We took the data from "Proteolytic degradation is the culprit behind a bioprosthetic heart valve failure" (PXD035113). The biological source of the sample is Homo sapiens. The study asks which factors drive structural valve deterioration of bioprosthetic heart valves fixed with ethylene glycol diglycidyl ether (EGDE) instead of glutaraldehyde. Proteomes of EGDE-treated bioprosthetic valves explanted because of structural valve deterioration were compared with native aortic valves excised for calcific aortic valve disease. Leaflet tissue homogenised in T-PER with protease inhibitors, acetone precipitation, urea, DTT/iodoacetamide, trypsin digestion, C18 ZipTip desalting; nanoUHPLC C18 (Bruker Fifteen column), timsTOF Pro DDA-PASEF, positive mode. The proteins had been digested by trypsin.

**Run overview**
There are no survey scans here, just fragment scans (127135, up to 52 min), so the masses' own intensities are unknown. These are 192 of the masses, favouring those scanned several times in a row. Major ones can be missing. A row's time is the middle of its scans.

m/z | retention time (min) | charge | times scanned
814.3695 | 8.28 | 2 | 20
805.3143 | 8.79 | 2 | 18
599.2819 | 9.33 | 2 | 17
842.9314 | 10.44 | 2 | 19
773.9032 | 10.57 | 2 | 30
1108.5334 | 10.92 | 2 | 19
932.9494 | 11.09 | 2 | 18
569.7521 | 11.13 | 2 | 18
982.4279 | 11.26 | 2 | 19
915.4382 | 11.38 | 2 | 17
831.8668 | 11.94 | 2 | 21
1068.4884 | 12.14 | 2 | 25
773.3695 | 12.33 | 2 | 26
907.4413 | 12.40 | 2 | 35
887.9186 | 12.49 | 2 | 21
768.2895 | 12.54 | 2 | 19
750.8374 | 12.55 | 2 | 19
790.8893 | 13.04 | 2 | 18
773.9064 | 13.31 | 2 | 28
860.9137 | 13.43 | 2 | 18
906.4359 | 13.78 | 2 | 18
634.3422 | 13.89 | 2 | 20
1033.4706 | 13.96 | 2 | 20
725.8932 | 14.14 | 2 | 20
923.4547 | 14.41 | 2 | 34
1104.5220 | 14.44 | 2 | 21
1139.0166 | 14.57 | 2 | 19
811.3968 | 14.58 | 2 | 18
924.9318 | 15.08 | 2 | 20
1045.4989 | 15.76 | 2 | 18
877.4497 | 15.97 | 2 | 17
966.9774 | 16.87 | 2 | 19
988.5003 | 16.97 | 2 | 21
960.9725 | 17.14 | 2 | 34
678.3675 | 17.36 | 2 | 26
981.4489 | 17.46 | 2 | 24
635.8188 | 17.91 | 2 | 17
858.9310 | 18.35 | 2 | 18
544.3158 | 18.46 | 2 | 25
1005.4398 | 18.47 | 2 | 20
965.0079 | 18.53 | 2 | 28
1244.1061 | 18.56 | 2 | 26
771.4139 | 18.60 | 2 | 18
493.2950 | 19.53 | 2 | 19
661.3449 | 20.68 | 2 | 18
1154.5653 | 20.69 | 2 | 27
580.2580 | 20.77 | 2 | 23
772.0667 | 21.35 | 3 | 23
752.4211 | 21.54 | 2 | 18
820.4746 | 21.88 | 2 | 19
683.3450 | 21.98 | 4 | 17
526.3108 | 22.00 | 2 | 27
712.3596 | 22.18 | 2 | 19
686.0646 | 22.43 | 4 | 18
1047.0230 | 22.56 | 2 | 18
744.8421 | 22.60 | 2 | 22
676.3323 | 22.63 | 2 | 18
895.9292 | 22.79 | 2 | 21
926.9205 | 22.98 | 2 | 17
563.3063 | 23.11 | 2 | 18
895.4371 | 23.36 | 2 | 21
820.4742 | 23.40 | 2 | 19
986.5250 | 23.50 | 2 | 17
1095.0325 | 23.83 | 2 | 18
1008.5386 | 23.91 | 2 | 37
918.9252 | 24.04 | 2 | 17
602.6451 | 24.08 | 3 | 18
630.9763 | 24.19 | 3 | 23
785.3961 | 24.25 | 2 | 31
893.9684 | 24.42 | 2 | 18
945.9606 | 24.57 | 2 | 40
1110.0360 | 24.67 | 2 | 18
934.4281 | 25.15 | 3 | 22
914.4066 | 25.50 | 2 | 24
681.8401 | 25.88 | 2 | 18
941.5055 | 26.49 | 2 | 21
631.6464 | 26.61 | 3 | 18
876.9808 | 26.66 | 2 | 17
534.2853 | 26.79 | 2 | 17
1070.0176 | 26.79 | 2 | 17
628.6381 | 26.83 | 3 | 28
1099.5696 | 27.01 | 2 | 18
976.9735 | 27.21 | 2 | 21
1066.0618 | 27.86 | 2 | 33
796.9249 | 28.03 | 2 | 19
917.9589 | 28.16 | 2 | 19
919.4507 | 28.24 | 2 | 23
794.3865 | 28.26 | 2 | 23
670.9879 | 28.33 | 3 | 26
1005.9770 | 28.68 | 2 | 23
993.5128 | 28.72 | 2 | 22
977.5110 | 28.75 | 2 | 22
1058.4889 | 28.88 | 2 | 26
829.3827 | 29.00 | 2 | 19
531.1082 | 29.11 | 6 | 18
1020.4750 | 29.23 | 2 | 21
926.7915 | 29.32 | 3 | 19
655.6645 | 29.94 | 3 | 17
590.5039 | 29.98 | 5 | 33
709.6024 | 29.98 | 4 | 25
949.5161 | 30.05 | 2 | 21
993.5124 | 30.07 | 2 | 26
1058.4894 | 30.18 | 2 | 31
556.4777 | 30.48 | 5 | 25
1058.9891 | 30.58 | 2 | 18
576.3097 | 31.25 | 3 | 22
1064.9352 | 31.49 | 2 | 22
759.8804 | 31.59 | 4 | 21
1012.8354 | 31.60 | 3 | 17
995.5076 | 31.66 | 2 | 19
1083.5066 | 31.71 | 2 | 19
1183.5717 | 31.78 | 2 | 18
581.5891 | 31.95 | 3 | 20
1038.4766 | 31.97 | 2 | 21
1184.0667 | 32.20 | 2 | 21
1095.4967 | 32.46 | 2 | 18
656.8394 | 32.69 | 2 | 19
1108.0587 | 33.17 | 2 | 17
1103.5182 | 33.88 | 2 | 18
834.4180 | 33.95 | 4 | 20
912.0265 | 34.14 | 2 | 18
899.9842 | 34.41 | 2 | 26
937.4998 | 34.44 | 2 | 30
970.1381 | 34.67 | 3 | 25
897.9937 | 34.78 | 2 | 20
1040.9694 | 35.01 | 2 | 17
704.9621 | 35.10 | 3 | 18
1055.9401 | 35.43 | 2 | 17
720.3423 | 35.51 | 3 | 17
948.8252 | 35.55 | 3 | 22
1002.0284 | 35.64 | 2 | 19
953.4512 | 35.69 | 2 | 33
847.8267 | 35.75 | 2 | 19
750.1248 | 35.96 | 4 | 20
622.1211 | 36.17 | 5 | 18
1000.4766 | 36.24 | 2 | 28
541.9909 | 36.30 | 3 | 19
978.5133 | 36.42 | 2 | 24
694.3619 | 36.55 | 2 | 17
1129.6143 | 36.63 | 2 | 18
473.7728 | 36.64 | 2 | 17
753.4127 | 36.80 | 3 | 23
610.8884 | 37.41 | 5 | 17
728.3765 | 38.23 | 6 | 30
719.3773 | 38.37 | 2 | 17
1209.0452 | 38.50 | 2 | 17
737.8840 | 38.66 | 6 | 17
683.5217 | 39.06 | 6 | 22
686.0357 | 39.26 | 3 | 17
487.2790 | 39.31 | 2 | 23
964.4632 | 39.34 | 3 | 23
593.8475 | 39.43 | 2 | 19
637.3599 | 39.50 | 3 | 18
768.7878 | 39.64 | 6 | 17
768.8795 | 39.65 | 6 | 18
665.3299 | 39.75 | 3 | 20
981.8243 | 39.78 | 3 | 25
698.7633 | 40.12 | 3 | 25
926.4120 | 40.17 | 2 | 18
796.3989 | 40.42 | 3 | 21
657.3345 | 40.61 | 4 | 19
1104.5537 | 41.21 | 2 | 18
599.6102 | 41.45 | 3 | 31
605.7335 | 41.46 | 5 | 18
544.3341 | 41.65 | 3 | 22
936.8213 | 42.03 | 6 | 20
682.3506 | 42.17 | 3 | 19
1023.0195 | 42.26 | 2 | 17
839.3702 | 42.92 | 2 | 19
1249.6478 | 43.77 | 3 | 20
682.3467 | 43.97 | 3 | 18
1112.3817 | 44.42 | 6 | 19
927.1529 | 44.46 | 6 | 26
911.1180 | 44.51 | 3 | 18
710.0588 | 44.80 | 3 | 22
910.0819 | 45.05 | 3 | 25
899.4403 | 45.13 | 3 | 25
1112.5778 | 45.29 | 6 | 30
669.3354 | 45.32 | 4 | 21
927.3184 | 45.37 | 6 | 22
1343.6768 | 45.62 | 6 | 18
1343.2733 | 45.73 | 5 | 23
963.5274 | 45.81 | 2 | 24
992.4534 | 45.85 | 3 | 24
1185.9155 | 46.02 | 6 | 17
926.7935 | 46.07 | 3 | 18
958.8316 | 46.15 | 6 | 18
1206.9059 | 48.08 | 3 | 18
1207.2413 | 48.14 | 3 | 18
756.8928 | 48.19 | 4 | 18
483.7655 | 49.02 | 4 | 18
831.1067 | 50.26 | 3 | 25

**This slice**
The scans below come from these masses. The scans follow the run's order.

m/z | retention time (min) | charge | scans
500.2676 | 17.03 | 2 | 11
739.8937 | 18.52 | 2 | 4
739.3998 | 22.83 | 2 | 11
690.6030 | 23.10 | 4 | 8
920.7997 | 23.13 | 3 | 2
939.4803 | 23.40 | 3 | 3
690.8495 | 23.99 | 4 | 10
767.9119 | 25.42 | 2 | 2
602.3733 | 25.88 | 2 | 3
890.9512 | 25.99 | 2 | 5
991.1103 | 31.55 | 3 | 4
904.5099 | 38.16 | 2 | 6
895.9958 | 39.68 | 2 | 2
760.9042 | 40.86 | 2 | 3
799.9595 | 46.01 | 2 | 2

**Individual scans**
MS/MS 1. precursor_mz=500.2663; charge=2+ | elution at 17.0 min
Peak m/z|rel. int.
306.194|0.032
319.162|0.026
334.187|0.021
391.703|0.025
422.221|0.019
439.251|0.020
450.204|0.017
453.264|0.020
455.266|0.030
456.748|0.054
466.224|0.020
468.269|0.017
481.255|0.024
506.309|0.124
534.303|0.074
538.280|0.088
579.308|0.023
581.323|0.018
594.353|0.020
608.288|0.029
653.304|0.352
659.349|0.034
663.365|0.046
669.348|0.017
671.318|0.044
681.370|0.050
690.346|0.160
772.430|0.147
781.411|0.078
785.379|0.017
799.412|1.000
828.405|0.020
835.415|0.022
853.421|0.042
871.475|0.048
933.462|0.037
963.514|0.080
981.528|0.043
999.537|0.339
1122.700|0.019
Top candidate: SLHT[Dehydrated]LFGDK
Reliability: good
Peak assignments: 319.162 y3 | 334.187 int. LHT[Dehydrated] | 391.703 y7-NH3²⁺ | 456.748 y8²⁺ | 466.224 y4 | 481.255 int. HT[Dehydrated]LF | 506.309 a5 | 534.303 b5 | 579.308 y5 | 663.365 b6-H2O | 681.370 b6 | 781.411 y7-H2O | 799.412 y7 | 835.415 b8-H2O | 853.421 b8

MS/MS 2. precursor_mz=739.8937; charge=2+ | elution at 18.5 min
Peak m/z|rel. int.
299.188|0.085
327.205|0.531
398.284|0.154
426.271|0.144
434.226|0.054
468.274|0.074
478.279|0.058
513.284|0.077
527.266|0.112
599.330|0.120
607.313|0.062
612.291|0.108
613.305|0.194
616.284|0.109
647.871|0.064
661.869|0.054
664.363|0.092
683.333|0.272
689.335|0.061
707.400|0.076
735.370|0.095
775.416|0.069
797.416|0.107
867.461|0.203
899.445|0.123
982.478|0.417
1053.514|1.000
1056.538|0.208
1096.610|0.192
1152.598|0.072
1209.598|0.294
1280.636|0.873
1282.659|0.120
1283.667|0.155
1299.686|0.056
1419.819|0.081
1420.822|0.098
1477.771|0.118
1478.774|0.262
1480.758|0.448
Top candidate: VVAGVAN[Deamidated]ALAHRYH
Reliability: firm
Peak assignments: 327.205 b4 | 426.271 b5 | 434.226 y7²⁺ | 527.266 y9²⁺ | 612.291 y4 | 683.333 y5 | 867.461 y7 | 982.478 y8 | 1053.514 y9 | 1152.598 y10 | 1209.598 y11 | 1280.636 y12 | 1478.774 precursor

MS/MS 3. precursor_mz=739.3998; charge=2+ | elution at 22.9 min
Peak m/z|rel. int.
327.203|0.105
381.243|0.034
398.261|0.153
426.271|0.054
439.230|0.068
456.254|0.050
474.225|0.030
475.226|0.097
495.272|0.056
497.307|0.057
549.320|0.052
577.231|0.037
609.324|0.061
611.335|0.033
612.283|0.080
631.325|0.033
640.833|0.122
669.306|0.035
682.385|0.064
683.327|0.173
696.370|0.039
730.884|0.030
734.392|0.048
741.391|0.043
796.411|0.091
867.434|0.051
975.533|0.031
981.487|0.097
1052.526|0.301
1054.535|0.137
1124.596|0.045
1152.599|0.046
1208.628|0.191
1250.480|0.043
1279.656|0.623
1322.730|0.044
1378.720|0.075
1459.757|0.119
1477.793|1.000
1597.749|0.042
Relative to scan 2, the neutral mass is about 0.99 Da lighter. Shared peaks include scan 2's b4, b5 and y5. Shifted by that mass: scan 2's y8 to 981.487, y9 to 1052.526, y11 to 1208.628, y12 to 1279.656.
Top candidate: VVAGVANALAHRYH
Reliability: good
Peak assignments: 327.203 b4 | 426.271 b5 | 497.307 b6 | 682.385 b8 | 683.327 y5 | 730.884 precursor-NH3²⁺ | 796.411 y6 | 981.487 y8 | 1052.526 y9 | 1208.628 y11 | 1279.656 y12 | 1322.730 b13 | 1378.720 y13 | 1477.793 precursor

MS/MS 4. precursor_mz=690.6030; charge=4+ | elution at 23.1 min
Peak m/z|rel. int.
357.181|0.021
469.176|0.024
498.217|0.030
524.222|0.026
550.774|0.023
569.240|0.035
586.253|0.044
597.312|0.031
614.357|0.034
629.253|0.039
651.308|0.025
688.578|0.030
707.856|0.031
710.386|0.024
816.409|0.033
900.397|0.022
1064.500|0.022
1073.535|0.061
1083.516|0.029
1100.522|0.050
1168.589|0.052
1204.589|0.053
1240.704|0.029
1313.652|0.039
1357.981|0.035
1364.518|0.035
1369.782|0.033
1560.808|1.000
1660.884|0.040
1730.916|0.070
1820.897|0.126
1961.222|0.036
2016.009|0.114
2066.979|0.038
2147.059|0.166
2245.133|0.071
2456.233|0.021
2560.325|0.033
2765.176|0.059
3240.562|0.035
Top candidate: SLLSNVEGDNAVPMQHNNRPTQPLK
Reliability: tentative
Peak assignments: 614.357 b6 | 1073.535 y19²⁺ | 1083.516 b11-NH3 | 1100.522 b11 | 1560.808 y13 | 1730.916 y15 | 2245.133 y20

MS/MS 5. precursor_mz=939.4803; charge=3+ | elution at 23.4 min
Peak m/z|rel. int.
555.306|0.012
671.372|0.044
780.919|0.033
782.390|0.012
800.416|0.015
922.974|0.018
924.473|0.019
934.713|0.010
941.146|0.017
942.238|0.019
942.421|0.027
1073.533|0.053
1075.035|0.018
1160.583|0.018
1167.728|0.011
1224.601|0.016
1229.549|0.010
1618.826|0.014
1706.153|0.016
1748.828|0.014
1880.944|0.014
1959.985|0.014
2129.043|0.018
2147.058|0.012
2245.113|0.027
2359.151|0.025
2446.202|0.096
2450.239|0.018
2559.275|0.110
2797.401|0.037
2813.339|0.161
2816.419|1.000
Top candidate: [Carbamidomethyl]-SLLSNVEGDNAVPMQHNNRPTQPLK
Reliability: speculative
Peak assignments: 671.372 b6 | 780.919 y13²⁺ | 800.416 b7 | 922.974 y16²⁺ | 1073.533 y19²⁺ | 1959.985 y17 | 2129.043 y19-NH3 | 2245.113 y20 | 2359.151 y21 | 2446.202 y22 | 2559.275 y23 | 2816.419 precursor

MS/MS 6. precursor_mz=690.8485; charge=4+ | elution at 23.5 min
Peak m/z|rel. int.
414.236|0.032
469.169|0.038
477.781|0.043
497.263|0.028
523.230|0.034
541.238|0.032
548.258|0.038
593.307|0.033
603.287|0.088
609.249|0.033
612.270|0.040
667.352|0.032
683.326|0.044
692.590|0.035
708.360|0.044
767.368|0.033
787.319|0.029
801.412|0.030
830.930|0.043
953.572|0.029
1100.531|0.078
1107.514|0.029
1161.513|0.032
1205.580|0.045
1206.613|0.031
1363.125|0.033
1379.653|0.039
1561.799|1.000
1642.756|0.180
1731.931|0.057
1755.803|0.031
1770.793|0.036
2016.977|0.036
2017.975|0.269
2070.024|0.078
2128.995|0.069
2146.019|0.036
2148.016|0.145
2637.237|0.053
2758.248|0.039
Top candidate: SLLSNVEGDNAVPMQHNN[Deamidated]RPTQPLK
Reliability: speculative
Alternatives: SLLSNVEGDNAVPMQHN[Deamidated]NRPTQPLK [speculative]; SLLSNVEGDNAVPMQHNNRPTQ[Deamidated]PLK [speculative]; SLLSNVEGDNAVPMQ[Deamidated]HNNRPTQPLK [speculative]
The fragments leave the site open.
Peak assignments for the first candidate: 414.236 int. LSNV | 477.781 y8²⁺ | 497.263 b5-H2O | 667.352 y11²⁺ | 830.930 y14²⁺ | 1100.531 b11 | 1561.799 y13 | 2017.975 y18 | 2128.995 y19-H2O

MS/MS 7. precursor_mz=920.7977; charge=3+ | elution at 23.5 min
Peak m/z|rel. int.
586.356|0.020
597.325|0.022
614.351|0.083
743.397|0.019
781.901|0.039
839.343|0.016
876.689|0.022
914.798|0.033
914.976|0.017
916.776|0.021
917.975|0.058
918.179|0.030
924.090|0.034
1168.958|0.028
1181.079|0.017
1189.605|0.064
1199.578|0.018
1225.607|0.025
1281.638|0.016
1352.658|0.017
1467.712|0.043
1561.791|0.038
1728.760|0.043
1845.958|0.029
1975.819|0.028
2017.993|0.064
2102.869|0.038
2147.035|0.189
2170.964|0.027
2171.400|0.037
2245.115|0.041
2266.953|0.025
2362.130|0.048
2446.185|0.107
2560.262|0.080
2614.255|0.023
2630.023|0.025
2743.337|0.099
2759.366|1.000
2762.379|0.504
Top candidate: SLLSNVEGDNAVPMQHN[Deamidated]NRPTQPLK
Reliability: speculative
Alternatives: SLLSNVEGDNAVPMQHNN[Deamidated]RPTQPLK [speculative]; SLLSNVEGDNAVPMQ[Deamidated]HNNRPTQPLK [speculative]
The fragments leave the site open.
Peak assignments for the first candidate: 586.356 y5 | 597.325 b6-NH3 | 614.351 b6 | 743.397 b7 | 914.798 precursor-H2O³⁺ | 1561.791 y13 | 1845.958 y16 | 2017.993 y18 | 2147.035 y19 | 2560.262 y23 | 2614.255 b24

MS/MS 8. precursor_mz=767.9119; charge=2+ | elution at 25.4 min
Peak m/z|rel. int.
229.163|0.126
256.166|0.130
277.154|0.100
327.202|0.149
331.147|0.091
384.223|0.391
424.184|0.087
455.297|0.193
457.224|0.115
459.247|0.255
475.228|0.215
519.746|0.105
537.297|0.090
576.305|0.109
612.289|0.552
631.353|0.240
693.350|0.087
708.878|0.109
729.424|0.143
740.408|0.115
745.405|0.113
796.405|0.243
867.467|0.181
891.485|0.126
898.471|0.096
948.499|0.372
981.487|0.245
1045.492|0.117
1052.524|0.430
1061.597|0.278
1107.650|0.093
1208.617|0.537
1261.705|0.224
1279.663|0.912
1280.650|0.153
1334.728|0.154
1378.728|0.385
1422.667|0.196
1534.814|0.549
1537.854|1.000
Against scan 3, this peptide measures about 57.02 Da heavier. Shared peaks include that scan's y8, y9, y11, y12 and y13. Moved by the same mass: scan 3's b4 to 384.223.
Top candidate: [Carbamidomethyl]-VVAGVANALAHRYH
Reliability: good
Peak assignments: 256.166 b2 | 327.202 b3 | 384.223 b4 | 576.305 y10²⁺ | 612.289 y4 | 867.467 y7 | 981.487 y8 | 1052.524 y9 | 1208.617 y11 | 1279.663 y12 | 1378.728 y13 | 1534.814 precursor

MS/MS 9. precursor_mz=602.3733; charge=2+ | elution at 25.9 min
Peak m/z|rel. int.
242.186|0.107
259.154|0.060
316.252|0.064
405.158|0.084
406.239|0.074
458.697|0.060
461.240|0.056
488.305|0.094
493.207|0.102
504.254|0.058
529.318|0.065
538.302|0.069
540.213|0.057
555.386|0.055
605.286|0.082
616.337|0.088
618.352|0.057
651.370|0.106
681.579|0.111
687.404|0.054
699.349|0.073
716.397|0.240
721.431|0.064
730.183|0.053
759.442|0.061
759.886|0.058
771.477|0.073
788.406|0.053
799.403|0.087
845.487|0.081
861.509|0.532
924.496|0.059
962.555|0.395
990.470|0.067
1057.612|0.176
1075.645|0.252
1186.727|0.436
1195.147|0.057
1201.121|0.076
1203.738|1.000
Top candidate: KLTPLYELVK
Reliability: firm
Peak assignments: 242.186 b2 | 488.305 y4 | 529.318 b9²⁺ | 616.337 int. PLYEL | 651.370 y5 | 861.509 y7 | 962.555 y8 | 1075.645 y9 | 1203.738 precursor

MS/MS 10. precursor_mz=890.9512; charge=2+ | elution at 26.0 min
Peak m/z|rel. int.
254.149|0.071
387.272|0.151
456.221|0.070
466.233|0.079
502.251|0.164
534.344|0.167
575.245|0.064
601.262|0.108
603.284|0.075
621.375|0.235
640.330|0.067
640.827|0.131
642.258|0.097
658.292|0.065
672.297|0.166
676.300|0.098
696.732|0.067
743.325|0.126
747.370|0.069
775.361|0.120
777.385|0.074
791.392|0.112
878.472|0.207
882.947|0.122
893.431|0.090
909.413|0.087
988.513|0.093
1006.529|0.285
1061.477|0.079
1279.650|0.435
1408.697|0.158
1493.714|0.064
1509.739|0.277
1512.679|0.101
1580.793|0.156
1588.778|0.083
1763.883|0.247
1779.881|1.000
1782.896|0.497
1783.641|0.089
Top candidate: VTATEC[Carbamidomethyl]IQEQSFVIR
Reliability: firm
Peak assignments: 254.149 b3-H2O | 387.272 y3 | 502.251 b5 | 534.344 y4 | 621.375 y5 | 640.330 y10²⁺ | 747.370 a7 | 775.361 b7 | 878.472 y7 | 988.513 y8-H2O | 1006.529 y8 | 1279.650 y10 | 1408.697 y11 | 1493.714 b13 | 1509.739 y12 | 1580.793 y13 | 1588.778 b14-H2O

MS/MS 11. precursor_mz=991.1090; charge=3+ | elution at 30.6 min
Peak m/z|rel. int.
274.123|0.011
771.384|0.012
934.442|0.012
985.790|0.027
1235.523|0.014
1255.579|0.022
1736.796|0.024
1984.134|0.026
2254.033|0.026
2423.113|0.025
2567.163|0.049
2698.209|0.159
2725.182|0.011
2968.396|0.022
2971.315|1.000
Top candidate: LC[Carbamidomethyl]MGSGLNLC[Carbamidomethyl]EPNNKEGYYGYTGAFR
Reliability: good
Peak assignments: 274.123 b2 | 771.384 y7 | 934.442 y8 | 1235.523 b11 | 1255.579 y22²⁺ | 1736.796 y15 | 2423.113 y21 | 2567.163 y23 | 2698.209 y24 | 2971.315 precursor

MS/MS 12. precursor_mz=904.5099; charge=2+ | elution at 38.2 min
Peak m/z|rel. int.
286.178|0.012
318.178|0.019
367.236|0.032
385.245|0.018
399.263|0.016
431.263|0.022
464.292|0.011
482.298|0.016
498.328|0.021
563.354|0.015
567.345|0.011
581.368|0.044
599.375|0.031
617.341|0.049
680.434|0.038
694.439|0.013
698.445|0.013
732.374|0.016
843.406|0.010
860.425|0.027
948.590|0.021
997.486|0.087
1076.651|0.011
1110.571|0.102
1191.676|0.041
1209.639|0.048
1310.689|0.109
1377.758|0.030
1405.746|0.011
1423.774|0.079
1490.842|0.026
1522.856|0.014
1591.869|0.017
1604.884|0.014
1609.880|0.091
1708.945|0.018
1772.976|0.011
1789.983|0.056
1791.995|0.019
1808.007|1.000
Top candidate: VVSVLTVLHQDWLNGK
Reliability: firm
Peak assignments: 286.178 b3 | 318.178 y3 | 367.236 b4-H2O | 385.245 b4 | 399.263 int. VSVL | 431.263 y4 | 498.328 b5 | 581.368 b6-H2O | 599.375 b6 | 617.341 y5 | 680.434 b7-H2O | 698.445 b7 | 732.374 y6 | 843.406 y7-NH3 | 860.425 y7 | 948.590 b9 | 997.486 y8 | 1076.651 b10 | 1110.571 y9 | 1191.676 b11 | 1209.639 y10 | 1310.689 y11 | 1377.758 b12 | 1423.774 y12 | 1490.842 b13 | 1522.856 y13 | 1591.869 y14-H2O | 1604.884 b14 | 1609.880 y14 | 1708.945 y15 | 1808.007 precursor

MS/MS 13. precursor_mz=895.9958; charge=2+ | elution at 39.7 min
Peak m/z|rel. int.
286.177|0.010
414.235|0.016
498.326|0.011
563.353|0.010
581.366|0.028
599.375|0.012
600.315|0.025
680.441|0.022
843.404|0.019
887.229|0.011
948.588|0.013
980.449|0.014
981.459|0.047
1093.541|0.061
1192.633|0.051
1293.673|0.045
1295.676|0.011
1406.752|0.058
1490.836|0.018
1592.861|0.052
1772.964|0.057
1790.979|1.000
Compared with scan 12, this peptide measures about 17.03 Da lighter. Shared peaks include scan 12's b3, b5, b6, b9 and b13. Shifted by that mass: that scan's y4 to 414.235, y5 to 600.315, y7 to 843.404, y8 to 980.449, y9 to 1093.541.
Top candidate: VVSVLTVLHQDWLN[Ammonia-loss]GK
Reliability: fair
Peak assignments: 286.177 b3 | 414.235 y4 | 498.326 b5 | 581.366 b6-H2O | 599.375 b6 | 600.315 y5 | 680.441 b7-H2O | 843.404 y7 | 948.588 b9 | 980.449 y8 | 1093.541 y9 | 1192.633 y10 | 1293.673 y11 | 1406.752 y12 | 1490.836 b13 | 1592.861 y14 | 1790.979 precursor

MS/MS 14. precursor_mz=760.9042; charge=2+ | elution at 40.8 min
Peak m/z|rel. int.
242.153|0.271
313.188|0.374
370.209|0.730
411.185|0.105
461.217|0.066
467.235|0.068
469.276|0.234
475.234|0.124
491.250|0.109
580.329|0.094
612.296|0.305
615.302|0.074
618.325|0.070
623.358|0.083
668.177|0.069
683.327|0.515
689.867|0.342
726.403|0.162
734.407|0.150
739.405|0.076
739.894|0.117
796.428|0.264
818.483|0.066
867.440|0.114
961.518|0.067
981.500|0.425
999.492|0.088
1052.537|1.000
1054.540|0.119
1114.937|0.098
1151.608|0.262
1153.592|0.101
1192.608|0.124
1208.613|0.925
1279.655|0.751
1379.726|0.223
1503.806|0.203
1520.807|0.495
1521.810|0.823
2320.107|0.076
Against scan 8, the neutral mass is about 14.02 Da lighter. Recurring here: scan 8's y4, y8, y9, y11 and y12. Moved by the same mass: scan 8's b2 to 242.153, b3 to 313.188, b4 to 370.209.
Top candidate: [Carbamyl]-VVAGVANALAHRYH
Reliability: good
Peak assignments: 242.153 b2 | 313.188 b3 | 370.209 b4 | 469.276 b5 | 475.234 y3 | 491.250 y8²⁺ | 612.296 y4 | 683.327 y5 | 689.867 y13²⁺ | 796.428 y6 | 981.500 y8 | 1052.537 y9 | 1151.608 y10 | 1208.613 y11 | 1279.655 y12 | 1520.807 precursor | 1521.810 precursor 13C

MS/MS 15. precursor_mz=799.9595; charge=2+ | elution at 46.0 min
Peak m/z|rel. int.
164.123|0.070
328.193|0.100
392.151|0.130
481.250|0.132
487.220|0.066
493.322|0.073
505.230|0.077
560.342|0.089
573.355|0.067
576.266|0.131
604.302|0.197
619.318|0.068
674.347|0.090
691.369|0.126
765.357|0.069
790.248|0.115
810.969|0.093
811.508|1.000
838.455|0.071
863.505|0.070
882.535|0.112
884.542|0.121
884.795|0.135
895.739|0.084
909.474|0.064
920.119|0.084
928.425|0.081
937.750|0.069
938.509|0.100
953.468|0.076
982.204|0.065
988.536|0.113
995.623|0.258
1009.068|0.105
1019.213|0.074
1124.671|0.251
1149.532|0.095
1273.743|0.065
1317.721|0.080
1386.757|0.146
Top candidate: VIDFELAPIVDLVR
Reliability: good
Peak assignments: 328.193 b3 | 505.230 int. IDFE | 604.302 b5 | 811.508 y7 | 882.535 y8 | 995.623 y9 | 1124.671 y10 | 1386.757 y12

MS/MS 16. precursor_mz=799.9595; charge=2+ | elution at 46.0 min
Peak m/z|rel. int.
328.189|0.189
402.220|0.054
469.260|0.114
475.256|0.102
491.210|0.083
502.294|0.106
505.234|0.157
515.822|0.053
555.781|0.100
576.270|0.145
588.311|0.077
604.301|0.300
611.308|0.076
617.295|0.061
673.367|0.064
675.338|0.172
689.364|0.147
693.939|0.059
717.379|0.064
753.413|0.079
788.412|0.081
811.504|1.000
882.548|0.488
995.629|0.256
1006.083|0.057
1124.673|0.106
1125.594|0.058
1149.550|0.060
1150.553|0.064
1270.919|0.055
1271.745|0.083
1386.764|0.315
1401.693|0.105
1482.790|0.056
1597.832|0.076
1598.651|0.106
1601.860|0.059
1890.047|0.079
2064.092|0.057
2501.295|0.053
Same precursor as scan 15 and at about the same time. Recurring here: scan 15's b3, b5, y7, y8, y9, y10 and y12.
Top candidate: VIDFELAPIVDLVR
Reliability: firm
Peak assignments: 328.189 b3 | 475.256 b4 | 502.294 y4 | 505.234 int. IDFE | 604.301 b5 | 717.379 b6 | 788.412 b7 | 811.504 y7 | 882.548 y8 | 995.629 y9 | 1124.673 y10 | 1271.745 y11 | 1386.764 y12

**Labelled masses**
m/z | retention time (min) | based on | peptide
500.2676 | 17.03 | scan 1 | SLHT[Dehydrated]LFGDK
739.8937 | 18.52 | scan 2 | VVAGVAN[Deamidated]ALAHRYH
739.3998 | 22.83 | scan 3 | VVAGVANALAHRYH
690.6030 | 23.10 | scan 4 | SLLSNVEGDNAVPMQHNNRPTQPLK (uncertain)
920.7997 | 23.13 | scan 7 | SLLSNVEGDNAVPMQHN[Deamidated]NRPTQPLK (site uncertain)
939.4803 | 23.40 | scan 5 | [Carbamidomethyl]-SLLSNVEGDNAVPMQHNNRPTQPLK (only a guess)
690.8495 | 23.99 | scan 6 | SLLSNVEGDNAVPMQHNN[Deamidated]RPTQPLK (only a guess)
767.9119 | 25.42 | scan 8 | [Carbamidomethyl]-VVAGVANALAHRYH
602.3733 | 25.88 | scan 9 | KLTPLYELVK
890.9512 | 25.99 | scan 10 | VTATEC[Carbamidomethyl]IQEQSFVIR
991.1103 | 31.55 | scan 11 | LC[Carbamidomethyl]MGSGLNLC[Carbamidomethyl]EPNNKEGYYGYTGAFR
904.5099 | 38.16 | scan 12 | VVSVLTVLHQDWLNGK
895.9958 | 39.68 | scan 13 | VVSVLTVLHQDWLN[Ammonia-loss]GK (uncertain)
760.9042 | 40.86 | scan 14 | [Carbamyl]-VVAGVANALAHRYH
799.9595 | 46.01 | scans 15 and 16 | VIDFELAPIVDLVR